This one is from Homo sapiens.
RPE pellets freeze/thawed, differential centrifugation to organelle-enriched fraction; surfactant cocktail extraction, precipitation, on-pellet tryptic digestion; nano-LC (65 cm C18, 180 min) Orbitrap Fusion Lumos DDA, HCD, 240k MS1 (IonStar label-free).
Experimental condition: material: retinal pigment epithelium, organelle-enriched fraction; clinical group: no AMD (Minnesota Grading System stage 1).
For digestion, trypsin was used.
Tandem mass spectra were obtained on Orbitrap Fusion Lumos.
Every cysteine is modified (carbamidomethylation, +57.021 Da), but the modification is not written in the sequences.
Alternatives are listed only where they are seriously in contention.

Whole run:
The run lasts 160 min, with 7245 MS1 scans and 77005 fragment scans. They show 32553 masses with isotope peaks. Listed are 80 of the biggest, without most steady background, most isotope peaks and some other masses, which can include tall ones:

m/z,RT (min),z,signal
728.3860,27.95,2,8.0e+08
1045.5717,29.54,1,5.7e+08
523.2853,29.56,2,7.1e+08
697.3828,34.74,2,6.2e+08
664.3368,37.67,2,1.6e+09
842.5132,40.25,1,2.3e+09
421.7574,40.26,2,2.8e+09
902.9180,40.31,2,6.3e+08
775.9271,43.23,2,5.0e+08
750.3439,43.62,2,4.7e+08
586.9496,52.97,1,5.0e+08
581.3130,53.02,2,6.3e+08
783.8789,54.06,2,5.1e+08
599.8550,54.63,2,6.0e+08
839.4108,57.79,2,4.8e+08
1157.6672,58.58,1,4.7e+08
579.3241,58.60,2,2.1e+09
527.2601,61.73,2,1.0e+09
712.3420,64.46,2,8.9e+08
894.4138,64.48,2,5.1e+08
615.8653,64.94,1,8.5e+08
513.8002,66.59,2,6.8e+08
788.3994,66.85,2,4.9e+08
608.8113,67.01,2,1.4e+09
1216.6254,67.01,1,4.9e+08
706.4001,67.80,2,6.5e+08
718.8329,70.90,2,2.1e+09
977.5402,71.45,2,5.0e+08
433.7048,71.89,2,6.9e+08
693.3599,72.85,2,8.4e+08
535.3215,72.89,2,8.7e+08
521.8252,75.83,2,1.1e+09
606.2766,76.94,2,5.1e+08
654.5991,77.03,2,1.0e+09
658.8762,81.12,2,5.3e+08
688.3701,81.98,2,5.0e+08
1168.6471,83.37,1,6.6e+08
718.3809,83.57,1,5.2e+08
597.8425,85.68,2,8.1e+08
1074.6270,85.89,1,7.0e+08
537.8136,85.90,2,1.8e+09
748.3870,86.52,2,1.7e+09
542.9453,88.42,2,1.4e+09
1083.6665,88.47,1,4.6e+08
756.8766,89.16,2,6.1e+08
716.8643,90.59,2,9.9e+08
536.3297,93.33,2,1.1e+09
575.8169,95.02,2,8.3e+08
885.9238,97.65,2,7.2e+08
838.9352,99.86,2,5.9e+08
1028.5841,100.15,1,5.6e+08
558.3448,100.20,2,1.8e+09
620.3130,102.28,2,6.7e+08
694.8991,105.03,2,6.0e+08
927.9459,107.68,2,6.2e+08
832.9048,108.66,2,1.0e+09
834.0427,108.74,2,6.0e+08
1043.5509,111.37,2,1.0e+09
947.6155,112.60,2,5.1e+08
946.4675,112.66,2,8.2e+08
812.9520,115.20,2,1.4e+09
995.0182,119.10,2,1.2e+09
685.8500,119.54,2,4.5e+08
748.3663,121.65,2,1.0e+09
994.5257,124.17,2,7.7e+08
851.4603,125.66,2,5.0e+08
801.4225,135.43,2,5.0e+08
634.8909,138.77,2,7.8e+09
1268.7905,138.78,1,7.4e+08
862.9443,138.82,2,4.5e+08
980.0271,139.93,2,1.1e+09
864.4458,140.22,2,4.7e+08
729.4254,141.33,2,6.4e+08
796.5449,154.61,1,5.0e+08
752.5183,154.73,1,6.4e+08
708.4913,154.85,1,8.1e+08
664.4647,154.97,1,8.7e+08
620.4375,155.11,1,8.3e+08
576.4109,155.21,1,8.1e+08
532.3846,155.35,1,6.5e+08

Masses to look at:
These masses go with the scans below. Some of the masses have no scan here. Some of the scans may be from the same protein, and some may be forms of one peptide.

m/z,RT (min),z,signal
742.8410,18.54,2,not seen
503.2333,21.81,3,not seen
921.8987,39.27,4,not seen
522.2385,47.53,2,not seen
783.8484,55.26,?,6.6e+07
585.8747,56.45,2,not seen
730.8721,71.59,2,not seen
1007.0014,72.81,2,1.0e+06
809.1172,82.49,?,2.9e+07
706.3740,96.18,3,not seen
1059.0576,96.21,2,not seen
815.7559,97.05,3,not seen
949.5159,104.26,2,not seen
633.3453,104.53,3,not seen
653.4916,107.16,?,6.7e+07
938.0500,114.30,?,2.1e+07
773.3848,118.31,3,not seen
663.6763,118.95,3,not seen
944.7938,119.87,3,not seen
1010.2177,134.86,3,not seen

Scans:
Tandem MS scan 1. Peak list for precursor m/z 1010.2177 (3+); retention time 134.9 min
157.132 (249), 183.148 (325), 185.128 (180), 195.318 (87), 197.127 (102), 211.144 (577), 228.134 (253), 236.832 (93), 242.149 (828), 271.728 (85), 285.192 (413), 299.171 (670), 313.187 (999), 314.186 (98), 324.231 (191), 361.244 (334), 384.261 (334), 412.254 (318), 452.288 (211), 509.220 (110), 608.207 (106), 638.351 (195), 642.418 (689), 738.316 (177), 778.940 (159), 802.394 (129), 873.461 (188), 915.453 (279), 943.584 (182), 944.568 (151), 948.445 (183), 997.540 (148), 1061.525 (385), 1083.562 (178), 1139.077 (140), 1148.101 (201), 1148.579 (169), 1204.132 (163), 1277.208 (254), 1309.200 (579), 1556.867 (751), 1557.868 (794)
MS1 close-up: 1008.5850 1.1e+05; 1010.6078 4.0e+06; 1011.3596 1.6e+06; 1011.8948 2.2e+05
Call: AIGAVPLIQGEYM[Oxidation]IPCEKVSTLPAITLK
Conf.: fairly high, 90%
Matched peaks: 361.244 [y3+], 642.418 [y6+], 943.584 [y9+], 1556.867 [y14+], 778.940 [y14++], 1083.562 [y19++], 1204.132 [y21++], 1309.200 [y23++], 185.128 [b2+], 242.149 [b3+], 313.187 [b4+], 412.254 [b5+], 1139.077 [y20-NH3++], 1277.208 [y23-CH4SO++], 157.132 [a2+], 285.192 [a4+], 384.261 [a5+], 183.148 [internal-PL-CO], 197.127 [internal-VP], 211.144 [internal-PL], 228.134 [internal-GAV], 299.171 [internal-IQG], 452.288 [internal-PLIQ], 638.351 [internal-PLIQGE], 1557.868 [y14+ 13C]

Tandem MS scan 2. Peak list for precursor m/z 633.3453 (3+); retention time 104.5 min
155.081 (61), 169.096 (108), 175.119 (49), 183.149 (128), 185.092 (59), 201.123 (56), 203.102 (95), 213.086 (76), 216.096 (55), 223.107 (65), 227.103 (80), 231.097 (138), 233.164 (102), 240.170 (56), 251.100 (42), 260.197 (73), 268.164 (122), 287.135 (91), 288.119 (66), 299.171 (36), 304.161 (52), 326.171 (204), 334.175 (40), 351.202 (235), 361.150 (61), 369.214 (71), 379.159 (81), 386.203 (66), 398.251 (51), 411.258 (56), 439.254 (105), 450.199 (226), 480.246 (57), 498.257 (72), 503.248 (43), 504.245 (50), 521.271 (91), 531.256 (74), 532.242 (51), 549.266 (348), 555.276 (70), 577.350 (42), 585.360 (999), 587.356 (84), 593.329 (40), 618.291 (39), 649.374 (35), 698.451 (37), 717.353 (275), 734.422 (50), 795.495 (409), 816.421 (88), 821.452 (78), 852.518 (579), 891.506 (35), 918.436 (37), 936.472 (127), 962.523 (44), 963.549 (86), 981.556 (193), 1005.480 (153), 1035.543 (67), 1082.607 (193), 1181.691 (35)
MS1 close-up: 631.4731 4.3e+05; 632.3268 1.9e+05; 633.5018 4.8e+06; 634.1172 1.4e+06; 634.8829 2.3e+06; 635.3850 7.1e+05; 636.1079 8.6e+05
Call: YSQAVPAVTEGPIPEVLK
Conf.: high, 99%
Matched peaks: 260.197 [y2+], 585.360 [y5+], 698.451 [y6+], 795.495 [y7+], 398.251 [y7++], 852.518 [y8+], 981.556 [y9+], 1082.607 [y10+], 1181.691 [y11+], 251.100 [b2+], 379.159 [b3+], 450.199 [b4+], 549.266 [b5+], 717.353 [b7+], 816.421 [b8+], 963.549 [y9-H2O+], 361.150 [b3-H2O+], 531.256 [b5-H2O+], 532.242 [b5-NH3+], 223.107 [a2+], 521.271 [a5+], 155.081 [internal-GP], 169.096 [internal-PA], 201.123 [internal-VT], 203.102 [internal-TE-CO], 213.086 [internal-TE-H2O], 216.096 [internal-SQ], 227.103 [internal-PE], 231.097 [internal-TE], 268.164 [internal-AVP], 287.135 [internal-SQA], 288.119 [internal-TEG], 299.171 [internal-QAV], 326.171 [internal-PEV], 369.214 [internal-PAVT], 386.203 [internal-SQAV], 439.254 [internal-IPEV], 498.257 [internal-PAVTE], 555.276 [internal-PAVTEG]

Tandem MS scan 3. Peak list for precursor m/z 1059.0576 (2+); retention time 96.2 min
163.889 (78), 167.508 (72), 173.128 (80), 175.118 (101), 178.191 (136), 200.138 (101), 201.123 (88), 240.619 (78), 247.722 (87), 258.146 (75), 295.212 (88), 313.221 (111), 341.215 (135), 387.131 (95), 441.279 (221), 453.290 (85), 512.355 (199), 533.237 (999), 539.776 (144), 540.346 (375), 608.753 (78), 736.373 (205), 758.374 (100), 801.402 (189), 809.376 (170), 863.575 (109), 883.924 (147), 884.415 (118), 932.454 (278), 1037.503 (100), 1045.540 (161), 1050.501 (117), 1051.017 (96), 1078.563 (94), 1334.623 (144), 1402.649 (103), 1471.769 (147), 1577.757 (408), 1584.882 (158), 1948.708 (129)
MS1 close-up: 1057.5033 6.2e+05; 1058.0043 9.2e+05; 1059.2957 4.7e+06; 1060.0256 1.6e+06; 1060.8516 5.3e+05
Call: KAIGAVPLIQGEYMIPCEK
Conf.: fairly high, 90%
Matched peaks: 533.237 [y4+], 1577.757 [y13+], 200.138 [b2+], 313.221 [b3+], 441.279 [b5+], 540.346 [b6+], 863.575 [b9+], 1584.882 [b15+], 258.146 [y2-H2O+], 295.212 [b3-H2O+], 512.355 [a6+], 341.215 [internal-IGAV], 387.131 [internal-PCE]

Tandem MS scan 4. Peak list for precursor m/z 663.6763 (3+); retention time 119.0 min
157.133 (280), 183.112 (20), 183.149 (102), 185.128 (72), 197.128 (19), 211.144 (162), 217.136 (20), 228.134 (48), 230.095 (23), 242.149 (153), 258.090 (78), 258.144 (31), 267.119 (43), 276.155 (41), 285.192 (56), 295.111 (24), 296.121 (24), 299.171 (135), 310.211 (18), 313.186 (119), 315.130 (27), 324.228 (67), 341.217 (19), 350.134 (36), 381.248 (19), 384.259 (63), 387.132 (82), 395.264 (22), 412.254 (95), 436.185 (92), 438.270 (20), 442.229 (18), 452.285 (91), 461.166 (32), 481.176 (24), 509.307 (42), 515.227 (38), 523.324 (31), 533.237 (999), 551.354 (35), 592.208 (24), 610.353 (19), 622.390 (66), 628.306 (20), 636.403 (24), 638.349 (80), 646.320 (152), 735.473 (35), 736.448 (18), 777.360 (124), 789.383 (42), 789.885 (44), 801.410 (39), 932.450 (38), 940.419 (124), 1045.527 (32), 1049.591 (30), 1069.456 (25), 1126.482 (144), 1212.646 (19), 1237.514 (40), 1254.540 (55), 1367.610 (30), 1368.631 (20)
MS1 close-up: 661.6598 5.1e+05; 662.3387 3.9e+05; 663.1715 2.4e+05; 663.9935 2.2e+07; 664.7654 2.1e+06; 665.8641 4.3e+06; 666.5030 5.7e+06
Compared with scan 3, this peptide measures about 128.09 Da lighter. The peaks in common include that scan's y4+. Moved by the same mass: that scan's b3+ to 185.128 (b2+ here), b5+ to 313.186 (b4+ here), b6+ to 412.254 (b5+ here), b9+ to 735.473 (b8+ here).
Call: AIGAVPLIQGEYMIPCEK
Conf.: high, 99%
Matched peaks: 276.155 [y2+], 436.185 [y3+], 533.237 [y4+], 267.119 [y4++], 646.320 [y5+], 777.360 [y6+], 940.419 [y7+], 1069.456 [y8+], 1126.482 [y9+], 1254.540 [y10+], 1367.610 [y11+], 789.383 [y13++], 185.128 [b2+], 242.149 [b3+], 313.186 [b4+], 412.254 [b5+], 509.307 [b6+], 622.390 [b7+], 735.473 [b8+], 1049.591 [b11+], 1212.646 [b12+], 258.144 [y2-H2O+], 515.227 [y4-H2O+], 628.306 [y5-H2O+], 1237.514 [y10-NH3+], 157.133 [a2+], 285.192 [a4+], 384.259 [a5+], 183.149 [internal-PL-CO], 197.128 [internal-VP], 211.144 [internal-PL], 228.134 [internal-GAV], 230.095 [internal-PC-CO], 258.090 [internal-PC], 295.111 [internal-YM], 299.171 [internal-IQG], 310.211 [internal-VPL], 315.130 [internal-QGE], 324.228 [internal-PLI], 341.217 [internal-IGAV], 350.134 [internal-GEY], 381.248 [internal-AVPL], 387.132 [internal-PCE], 452.285 [internal-PLIQ], 481.176 [internal-GEYM], 638.349 [internal-PLIQGE], 789.885 [y13++ 13C]

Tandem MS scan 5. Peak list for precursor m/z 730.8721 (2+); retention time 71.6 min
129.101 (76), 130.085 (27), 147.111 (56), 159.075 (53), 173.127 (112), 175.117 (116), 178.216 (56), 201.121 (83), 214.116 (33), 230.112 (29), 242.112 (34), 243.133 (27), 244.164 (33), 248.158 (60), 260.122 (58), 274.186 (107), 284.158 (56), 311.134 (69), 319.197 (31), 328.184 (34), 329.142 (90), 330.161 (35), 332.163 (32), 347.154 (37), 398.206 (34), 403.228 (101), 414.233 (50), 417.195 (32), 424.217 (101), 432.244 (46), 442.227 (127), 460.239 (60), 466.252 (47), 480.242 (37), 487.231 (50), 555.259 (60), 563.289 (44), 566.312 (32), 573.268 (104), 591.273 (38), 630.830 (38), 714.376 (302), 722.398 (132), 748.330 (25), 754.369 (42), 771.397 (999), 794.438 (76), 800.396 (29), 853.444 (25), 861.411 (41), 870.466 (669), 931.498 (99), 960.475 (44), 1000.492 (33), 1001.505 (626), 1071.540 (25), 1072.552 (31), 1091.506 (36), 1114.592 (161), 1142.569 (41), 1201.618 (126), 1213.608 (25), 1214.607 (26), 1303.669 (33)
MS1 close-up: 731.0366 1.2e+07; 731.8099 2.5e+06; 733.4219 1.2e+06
Call: TGTSLMVGPVDEVR
Conf.: high, 99%
Matched peaks: 175.117 [y1+], 274.186 [y2+], 403.228 [y3+], 714.376 [y6+], 771.397 [y7+], 870.466 [y8+], 1001.505 [y9+], 1114.592 [y10+], 1201.618 [y11+], 159.075 [b2+], 260.122 [b3+], 347.154 [b4+], 460.239 [b5+], 591.273 [b6+], 754.369 [y7-NH3+], 853.444 [y8-NH3+], 242.112 [b3-H2O+], 329.142 [b4-H2O+], 442.227 [b5-H2O+], 573.268 [b6-H2O+], 432.244 [a5+], 173.127 [internal-SL-CO], 201.121 [internal-SL], 332.163 [internal-SLM]

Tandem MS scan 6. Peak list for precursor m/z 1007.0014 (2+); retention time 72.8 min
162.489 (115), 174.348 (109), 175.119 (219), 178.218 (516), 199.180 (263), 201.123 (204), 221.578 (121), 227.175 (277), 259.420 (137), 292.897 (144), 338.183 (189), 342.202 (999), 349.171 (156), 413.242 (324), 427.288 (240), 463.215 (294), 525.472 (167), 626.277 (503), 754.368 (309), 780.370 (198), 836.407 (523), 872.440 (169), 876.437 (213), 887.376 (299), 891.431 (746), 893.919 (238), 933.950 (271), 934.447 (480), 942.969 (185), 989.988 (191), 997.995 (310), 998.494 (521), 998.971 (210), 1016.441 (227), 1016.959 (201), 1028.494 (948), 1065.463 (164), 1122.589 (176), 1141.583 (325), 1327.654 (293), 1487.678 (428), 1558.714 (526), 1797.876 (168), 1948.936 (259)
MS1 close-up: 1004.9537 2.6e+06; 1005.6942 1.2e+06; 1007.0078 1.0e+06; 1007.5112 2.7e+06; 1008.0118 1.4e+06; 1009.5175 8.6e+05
Call: LLDIACWIHHKYNSDK
Conf.: high, 99%
Matched peaks: 349.171 [y3+], 463.215 [y4+], 626.277 [y5+], 754.368 [y6+], 891.431 [y7+], 1028.494 [y8+], 1141.583 [y9+], 1327.654 [y10+], 1487.678 [y11+], 1558.714 [y12+], 836.407 [y13++], 893.919 [y14++], 227.175 [b2+], 342.202 [b3+], 872.440 [b7+], 876.437 [b14++], 933.950 [b15++], 199.180 [a2+], 997.995 [prec-H2O++], 998.494 [prec-NH3++], 413.242 [internal-LDIA], 934.447 [b15++ 13C]

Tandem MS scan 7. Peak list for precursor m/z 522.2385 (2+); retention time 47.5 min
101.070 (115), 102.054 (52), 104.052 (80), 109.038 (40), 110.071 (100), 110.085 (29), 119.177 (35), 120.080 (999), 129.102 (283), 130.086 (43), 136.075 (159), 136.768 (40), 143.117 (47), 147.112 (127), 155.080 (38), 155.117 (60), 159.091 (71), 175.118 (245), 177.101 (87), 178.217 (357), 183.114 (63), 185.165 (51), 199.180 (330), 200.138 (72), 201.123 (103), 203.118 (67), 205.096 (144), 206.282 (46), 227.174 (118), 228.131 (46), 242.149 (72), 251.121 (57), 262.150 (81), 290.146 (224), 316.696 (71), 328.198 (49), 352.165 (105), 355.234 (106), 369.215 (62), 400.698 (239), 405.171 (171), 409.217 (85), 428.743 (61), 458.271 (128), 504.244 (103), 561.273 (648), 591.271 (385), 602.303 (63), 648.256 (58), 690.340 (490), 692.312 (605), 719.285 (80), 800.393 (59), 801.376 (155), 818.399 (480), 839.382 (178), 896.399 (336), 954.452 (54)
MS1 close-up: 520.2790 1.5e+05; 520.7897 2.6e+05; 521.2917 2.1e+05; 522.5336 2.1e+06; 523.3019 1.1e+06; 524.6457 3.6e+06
Call: FGFMGNQSR
Conf.: high, 99%
Matched peaks: 175.118 [y1+], 262.150 [y2+], 561.273 [y5+], 692.312 [y6+], 839.382 [y7+], 896.399 [y8+], 205.096 [b2+], 352.165 [b3+], 177.101 [a2+], 101.070 [Q immonium], 104.052 [M immonium], 120.080 [F immonium]

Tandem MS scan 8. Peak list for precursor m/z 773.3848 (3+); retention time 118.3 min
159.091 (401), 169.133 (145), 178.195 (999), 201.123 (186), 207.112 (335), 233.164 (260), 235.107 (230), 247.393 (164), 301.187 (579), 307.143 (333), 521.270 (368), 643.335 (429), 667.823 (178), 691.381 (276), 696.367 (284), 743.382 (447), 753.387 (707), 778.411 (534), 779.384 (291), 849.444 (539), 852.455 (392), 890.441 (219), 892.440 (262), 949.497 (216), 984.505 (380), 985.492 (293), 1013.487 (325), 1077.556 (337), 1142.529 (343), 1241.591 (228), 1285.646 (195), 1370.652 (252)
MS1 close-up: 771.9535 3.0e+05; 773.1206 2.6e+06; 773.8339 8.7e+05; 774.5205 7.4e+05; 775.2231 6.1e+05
Call: AYWQVHLDQ[Deamidated]VEVASGLTLCK
Conf.: fairly high, 95%
Matched peaks: 307.143 [y2+], 521.270 [y4+], 691.381 [y6+], 778.411 [y7+], 849.444 [y8+], 1077.556 [y10+], 949.497 [y17++], 235.107 [b2+], 1013.487 [b8+], 1142.529 [b9+], 1241.591 [b10+], 1370.652 [b11+], 890.441 [b16-H2O++], 207.112 [a2+], 985.492 [a8+], 159.091 [W immonium]

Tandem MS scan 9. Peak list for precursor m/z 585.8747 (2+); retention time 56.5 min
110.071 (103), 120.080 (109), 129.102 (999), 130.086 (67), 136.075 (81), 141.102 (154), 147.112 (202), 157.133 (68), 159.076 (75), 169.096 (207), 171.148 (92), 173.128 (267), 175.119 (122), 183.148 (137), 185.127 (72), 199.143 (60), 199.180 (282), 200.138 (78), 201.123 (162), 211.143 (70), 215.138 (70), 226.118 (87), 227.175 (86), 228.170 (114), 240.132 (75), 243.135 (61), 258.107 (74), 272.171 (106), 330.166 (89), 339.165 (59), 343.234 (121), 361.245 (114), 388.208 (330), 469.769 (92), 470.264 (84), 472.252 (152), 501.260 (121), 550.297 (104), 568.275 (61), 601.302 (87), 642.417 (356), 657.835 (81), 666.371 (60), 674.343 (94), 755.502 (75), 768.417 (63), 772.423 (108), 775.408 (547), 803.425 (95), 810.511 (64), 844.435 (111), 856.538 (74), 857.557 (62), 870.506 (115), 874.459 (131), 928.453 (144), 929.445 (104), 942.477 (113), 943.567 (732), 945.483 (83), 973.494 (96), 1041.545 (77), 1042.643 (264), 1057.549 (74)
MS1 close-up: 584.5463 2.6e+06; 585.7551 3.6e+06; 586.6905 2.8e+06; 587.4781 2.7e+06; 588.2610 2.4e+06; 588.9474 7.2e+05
Against scan 1, the neutral mass is about 1857.90 Da lighter. The peaks in common include that scan's y3+, y6+ and y9+.
Call: KVSTLPAITLK
Conf.: high, 99%
Matched peaks: 147.112 [y1+], 361.245 [y3+], 642.417 [y6+], 755.502 [y7+], 856.538 [y8+], 943.567 [y9+], 1042.643 [y10+], 228.170 [b2+], 810.511 [b8+], 129.102 [y1-H2O+], 130.086 [y1-NH3+], 343.234 [y3-H2O+], 211.143 [b2-NH3+]

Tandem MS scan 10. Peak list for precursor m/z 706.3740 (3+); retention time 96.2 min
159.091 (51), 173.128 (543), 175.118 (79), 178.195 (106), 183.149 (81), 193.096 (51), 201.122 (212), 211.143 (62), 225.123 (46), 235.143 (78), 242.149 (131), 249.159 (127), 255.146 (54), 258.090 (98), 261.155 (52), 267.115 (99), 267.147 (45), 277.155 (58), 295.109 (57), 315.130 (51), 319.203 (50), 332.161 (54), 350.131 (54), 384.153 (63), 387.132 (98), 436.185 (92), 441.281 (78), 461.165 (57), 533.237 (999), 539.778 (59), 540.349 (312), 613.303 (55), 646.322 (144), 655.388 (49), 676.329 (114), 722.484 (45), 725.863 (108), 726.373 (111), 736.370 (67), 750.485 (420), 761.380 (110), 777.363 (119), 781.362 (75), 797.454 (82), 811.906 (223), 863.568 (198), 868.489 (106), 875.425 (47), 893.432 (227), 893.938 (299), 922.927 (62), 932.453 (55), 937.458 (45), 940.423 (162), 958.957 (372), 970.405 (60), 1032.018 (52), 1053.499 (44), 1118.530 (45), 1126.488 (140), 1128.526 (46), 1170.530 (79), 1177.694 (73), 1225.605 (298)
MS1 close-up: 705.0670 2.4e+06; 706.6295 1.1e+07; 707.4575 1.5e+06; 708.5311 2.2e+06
Same neutral mass as scan 3, at another charge and at about the same time. The peaks in common include scan 3's b5+, b6+, b9+ and y4+.
Call: KAIGAVPLIQGEYMIPCEK
Conf.: high, 99%
Matched peaks: 436.185 [y3+], 533.237 [y4+], 646.322 [y5+], 777.363 [y6+], 940.423 [y7+], 1126.488 [y9+], 441.281 [b5+], 540.349 [b6+], 319.203 [b7++], 750.485 [b8+], 863.568 [b9+], 1177.694 [b12+], 893.938 [y16-H2O++], 242.149 [internal-AIG], 315.130 [internal-QGE], 350.131 [internal-GEY], 387.132 [internal-PCE]

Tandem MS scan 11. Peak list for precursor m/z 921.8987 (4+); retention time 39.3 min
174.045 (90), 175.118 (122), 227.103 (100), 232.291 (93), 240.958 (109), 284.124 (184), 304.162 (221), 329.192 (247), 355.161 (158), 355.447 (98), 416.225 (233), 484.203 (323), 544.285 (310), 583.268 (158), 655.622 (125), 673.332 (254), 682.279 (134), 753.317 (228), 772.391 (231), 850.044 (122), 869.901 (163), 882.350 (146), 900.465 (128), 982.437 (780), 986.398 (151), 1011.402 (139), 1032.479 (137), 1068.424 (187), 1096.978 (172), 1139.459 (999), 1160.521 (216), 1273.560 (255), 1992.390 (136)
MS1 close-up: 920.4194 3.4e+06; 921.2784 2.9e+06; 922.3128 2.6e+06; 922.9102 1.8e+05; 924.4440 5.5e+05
Call: GAHGETEAEEGAPEGAEVPQGGEETSGAQQVEGASPGR with a sodium ion in place of a proton (+21.982 Da); the site is not settled
Conf.: low, 40%
Matched peaks: 175.118 [y1+], 329.192 [y3+], 416.225 [y4+], 544.285 [y6+], 673.332 [y7+], 772.391 [y8+], 982.437 [y20++], 1160.521 [y24++], 1273.560 [y26++], 682.279 [b7+], 753.317 [b8+], 882.350 [b9+], 1011.402 [b10+], 1068.424 [b11+], 1139.459 [b12+], 227.103 [internal-PE], 284.124 [internal-PEG], 355.161 [internal-EGAP], 484.203 [internal-PEGAE], 583.268 [internal-PEGAEV]

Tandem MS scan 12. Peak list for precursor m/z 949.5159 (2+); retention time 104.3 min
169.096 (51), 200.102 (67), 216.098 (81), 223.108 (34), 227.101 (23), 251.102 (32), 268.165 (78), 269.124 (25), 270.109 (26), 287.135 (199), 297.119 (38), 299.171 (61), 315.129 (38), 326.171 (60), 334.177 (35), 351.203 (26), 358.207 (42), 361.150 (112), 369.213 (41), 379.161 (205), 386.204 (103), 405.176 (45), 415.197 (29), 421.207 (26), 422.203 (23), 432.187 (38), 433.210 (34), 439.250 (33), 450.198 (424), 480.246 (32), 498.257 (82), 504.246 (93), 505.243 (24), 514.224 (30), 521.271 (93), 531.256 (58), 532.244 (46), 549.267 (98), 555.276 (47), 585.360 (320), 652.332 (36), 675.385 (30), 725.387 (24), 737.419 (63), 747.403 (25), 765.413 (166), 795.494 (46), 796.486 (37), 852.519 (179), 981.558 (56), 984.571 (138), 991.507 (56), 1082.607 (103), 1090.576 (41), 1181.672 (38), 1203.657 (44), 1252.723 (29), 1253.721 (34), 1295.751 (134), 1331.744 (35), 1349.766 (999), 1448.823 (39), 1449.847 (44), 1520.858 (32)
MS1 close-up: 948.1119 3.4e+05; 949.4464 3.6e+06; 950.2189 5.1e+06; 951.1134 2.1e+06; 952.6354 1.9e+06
The same neutral mass as scan 2, at another charge and at about the same time. Shared peaks include that scan's b4+, b5+, y5+, y7+, y8+, y9+, y10+ and y11+.
Call: YSQAVPAVTEGPIPEVLK
Conf.: high, 99%
Matched peaks: 585.360 [y5+], 795.494 [y7+], 852.519 [y8+], 981.558 [y9+], 1082.607 [y10+], 1181.672 [y11+], 1252.723 [y12+], 1349.766 [y13+], 675.385 [y13++], 1448.823 [y14+], 251.102 [b2+], 379.161 [b3+], 450.198 [b4+], 549.267 [b5+], 1331.744 [y13-H2O+], 361.150 [b3-H2O+], 432.187 [b4-H2O+], 531.256 [b5-H2O+], 532.244 [b5-NH3+], 223.108 [a2+], 422.203 [a4+], 521.271 [a5+], 169.096 [internal-PA], 200.102 [internal-QA], 216.098 [internal-SQ], 227.101 [internal-PE], 268.165 [internal-AVP], 269.124 [internal-SQA-H2O], 287.135 [internal-SQA], 299.171 [internal-QAV], 326.171 [internal-PEV], 369.213 [internal-PAVT], 386.204 [internal-SQAV], 498.257 [internal-PAVTE], 555.276 [internal-PAVTEG], 1253.721 [y12+ 13C]

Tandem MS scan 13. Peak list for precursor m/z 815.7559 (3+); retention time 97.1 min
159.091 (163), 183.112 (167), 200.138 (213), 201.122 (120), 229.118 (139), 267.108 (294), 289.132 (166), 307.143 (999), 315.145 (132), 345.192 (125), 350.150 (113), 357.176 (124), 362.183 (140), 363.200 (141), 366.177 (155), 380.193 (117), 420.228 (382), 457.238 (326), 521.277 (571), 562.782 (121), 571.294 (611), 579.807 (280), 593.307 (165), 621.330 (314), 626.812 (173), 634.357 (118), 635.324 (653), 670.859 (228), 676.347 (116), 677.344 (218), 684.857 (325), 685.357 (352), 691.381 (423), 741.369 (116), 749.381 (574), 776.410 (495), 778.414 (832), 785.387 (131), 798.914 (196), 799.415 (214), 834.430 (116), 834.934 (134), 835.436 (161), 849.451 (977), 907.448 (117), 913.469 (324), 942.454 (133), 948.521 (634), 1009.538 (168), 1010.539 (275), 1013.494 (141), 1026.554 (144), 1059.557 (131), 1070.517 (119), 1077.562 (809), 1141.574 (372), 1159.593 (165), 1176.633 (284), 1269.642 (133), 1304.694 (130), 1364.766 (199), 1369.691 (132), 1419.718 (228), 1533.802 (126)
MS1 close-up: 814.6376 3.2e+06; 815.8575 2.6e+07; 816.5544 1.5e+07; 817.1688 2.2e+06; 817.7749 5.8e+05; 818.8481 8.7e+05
Against scan 8, this peptide measures about 127.11 Da heavier. Shared peaks include that scan's y2+, y4+, y6+, y7+, y8+ and y10+. Moved by the same mass: that scan's b9+ to 1269.642 (b10+ here).
Call: KAYWQVHLDQVEVASGLTLCK
Conf.: high, 99%
Matched peaks: 307.143 [y2+], 420.228 [y3+], 521.277 [y4+], 634.357 [y5+], 691.381 [y6+], 778.414 [y7+], 849.451 [y8+], 948.521 [y9+], 1077.562 [y10+], 1176.633 [y11+], 1304.694 [y12+], 1419.718 [y13+], 835.436 [y15++], 200.138 [b2+], 363.200 [b3+], 677.344 [b5+], 776.410 [b6+], 913.469 [b7+], 457.238 [b7++], 1026.554 [b8+], 1141.574 [b9+], 571.294 [b9++], 1269.642 [b10+], 635.324 [b10++], 684.857 [b11++], 749.381 [b12++], 798.914 [b13++], 834.430 [b14++], 289.132 [y2-H2O+], 1059.557 [y10-H2O+], 1159.593 [y11-NH3+], 579.807 [y11-H2O++], 183.112 [b2-NH3+], 345.192 [b3-H2O+], 380.193 [b6-NH3++], 562.782 [b9-NH3++], 626.812 [b10-NH3++], 676.347 [b11-NH3++], 201.122 [internal-LD-CO], 229.118 [internal-LD], 315.145 [internal-WQ], 350.150 [internal-YW], 357.176 [internal-LDQ], 366.177 [internal-HLD], 159.091 [W immonium], 685.357 [b11++ 13C], 799.415 [b13++ 13C], 834.934 [b14++ 13C]

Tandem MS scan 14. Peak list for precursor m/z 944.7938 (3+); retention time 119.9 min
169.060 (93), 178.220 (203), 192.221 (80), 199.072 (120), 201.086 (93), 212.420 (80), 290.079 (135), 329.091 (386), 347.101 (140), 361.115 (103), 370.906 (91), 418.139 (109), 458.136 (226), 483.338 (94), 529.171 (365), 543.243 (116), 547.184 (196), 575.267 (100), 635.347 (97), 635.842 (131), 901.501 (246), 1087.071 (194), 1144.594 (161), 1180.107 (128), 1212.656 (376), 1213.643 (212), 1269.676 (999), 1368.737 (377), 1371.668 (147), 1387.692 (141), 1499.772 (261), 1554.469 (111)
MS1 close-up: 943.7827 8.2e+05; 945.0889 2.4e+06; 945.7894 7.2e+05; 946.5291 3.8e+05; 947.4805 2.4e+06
Call: EGCEAIVDTGTSLMVGPVDEVRELQK
Conf.: fairly high, 90%
Matched peaks: 901.501 [y7+], 1212.656 [y10+], 1269.676 [y11+], 635.347 [y11++], 1368.737 [y12+], 1499.772 [y13+], 1087.071 [y20++], 347.101 [b3+], 547.184 [b5+], 169.060 [b2-H2O+], 329.091 [b3-H2O+], 458.136 [b4-H2O+], 529.171 [b5-H2O+], 201.086 [internal-EA], 290.079 [internal-CE], 361.115 [internal-CEA], 418.139 [internal-GCEA]

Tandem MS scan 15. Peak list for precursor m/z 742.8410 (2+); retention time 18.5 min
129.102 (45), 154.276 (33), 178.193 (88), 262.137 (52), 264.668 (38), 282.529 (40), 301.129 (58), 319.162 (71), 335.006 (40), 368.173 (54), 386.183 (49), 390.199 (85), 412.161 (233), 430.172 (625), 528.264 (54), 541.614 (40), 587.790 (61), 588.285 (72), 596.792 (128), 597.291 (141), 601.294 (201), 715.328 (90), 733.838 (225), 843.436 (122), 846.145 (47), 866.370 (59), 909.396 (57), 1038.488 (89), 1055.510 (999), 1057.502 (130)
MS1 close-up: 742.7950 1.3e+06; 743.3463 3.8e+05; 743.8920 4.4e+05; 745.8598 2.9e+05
Call: EYHPDKNPNAGDK
Conf.: high, 99%
Matched peaks: 262.137 [y2+], 319.162 [y3+], 390.199 [y4+], 601.294 [y6+], 715.328 [y7+], 843.436 [y8+], 1055.510 [y10+], 528.264 [y10++], 596.792 [y11++], 430.172 [b3+], 129.102 [y1-H2O+], 1038.488 [y10-NH3+], 587.790 [y11-H2O++], 588.285 [y11-NH3++], 412.161 [b3-H2O+], 866.370 [b7-H2O+], 733.838 [prec-H2O++], 301.129 [internal-YH], 597.291 [y11++ 13C]

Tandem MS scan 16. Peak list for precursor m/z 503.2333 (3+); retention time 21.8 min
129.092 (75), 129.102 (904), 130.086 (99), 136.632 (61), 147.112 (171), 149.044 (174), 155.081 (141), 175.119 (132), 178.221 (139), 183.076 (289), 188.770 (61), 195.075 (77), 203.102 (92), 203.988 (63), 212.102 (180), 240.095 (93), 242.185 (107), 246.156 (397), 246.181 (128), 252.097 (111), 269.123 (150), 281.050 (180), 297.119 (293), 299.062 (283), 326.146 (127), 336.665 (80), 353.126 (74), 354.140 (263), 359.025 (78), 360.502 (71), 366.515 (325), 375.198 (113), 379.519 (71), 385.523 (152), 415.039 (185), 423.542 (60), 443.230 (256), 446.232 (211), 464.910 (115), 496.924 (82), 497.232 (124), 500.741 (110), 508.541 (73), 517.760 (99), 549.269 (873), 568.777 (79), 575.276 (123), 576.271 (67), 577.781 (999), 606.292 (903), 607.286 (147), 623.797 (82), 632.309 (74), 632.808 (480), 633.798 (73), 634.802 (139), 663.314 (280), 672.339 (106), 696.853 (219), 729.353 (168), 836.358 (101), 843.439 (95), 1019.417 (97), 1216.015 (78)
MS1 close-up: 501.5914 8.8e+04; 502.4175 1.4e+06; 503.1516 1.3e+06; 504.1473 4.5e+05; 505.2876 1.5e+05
Call: [Glu->pyro-Glu]-EAGGGGPDRGPEAEAR
Conf.: medium, 75%
Matched peaks: 175.119 [y1+], 246.156 [y2+], 375.198 [y3+], 446.232 [y4+], 575.276 [y5+], 336.665 [y6++], 729.353 [y7+], 443.230 [y8++], 500.741 [y9++], 549.269 [y10++], 577.781 [y11++], 606.292 [y12++], 634.802 [y13++], 663.314 [y14++], 183.076 [b2+], 240.095 [b3+], 297.119 [b4+], 354.140 [b5+], 836.358 [b10+], 568.777 [y11-H2O++], 155.081 [a2+], 212.102 [a3+], 269.123 [a4+], 326.146 [a5+], 497.232 [prec-H2O+++]

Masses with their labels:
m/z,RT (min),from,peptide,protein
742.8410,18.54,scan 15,EYHPDKNPNAGDK,DNAJA2
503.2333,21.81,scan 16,[Glu->pyro-Glu]-EAGGGGPDRGPEAEAR (uncertain),"CLIC6, if the peptide is right"
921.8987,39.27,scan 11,"GAHGETEAEEGAPEGAEVPQGGEETSGAQQVEGASPGR and a sodium ion in place of a proton (+21.982 Da), position not fixed by the fragments (only a guess)","CLIC6, if the peptide is right"
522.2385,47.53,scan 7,FGFMGNQSR,DNAJA2
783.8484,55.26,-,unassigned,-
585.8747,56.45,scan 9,KVSTLPAITLK,CTSD
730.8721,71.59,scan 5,TGTSLMVGPVDEVR,CTSD
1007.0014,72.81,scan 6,LLDIACWIHHKYNSDK,CTSD
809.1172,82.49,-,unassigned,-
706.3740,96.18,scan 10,KAIGAVPLIQGEYMIPCEK,CTSD
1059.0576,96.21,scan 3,KAIGAVPLIQGEYMIPCEK,CTSD
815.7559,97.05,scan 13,KAYWQVHLDQVEVASGLTLCK,CTSD
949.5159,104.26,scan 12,YSQAVPAVTEGPIPEVLK,CTSD
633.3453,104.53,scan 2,YSQAVPAVTEGPIPEVLK,CTSD
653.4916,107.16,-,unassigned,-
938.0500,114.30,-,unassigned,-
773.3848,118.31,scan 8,AYWQVHLDQ[Deamidated]VEVASGLTLCK,CTSD
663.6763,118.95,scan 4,AIGAVPLIQGEYMIPCEK,CTSD
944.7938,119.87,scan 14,EGCEAIVDTGTSLMVGPVDEVRELQK,CTSD
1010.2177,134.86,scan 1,AIGAVPLIQGEYM[Oxidation]IPCEKVSTLPAITLK,CTSD

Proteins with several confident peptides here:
- Scans 1, 2, 3, 4, 5, 6, 8, 9, 10, 12, 13 and 14: 10 peptides of Cathepsin D (CTSD, P07339). These scans cover residues 55-72, 112-127 and 267-341 of its 412 residues.
- Scans 7 and 15: 2 peptides of DnaJ homolog subfamily A member 2 (DNAJA2, O60884). These scans cover residues 34-46 and 97-105 of its 412 residues.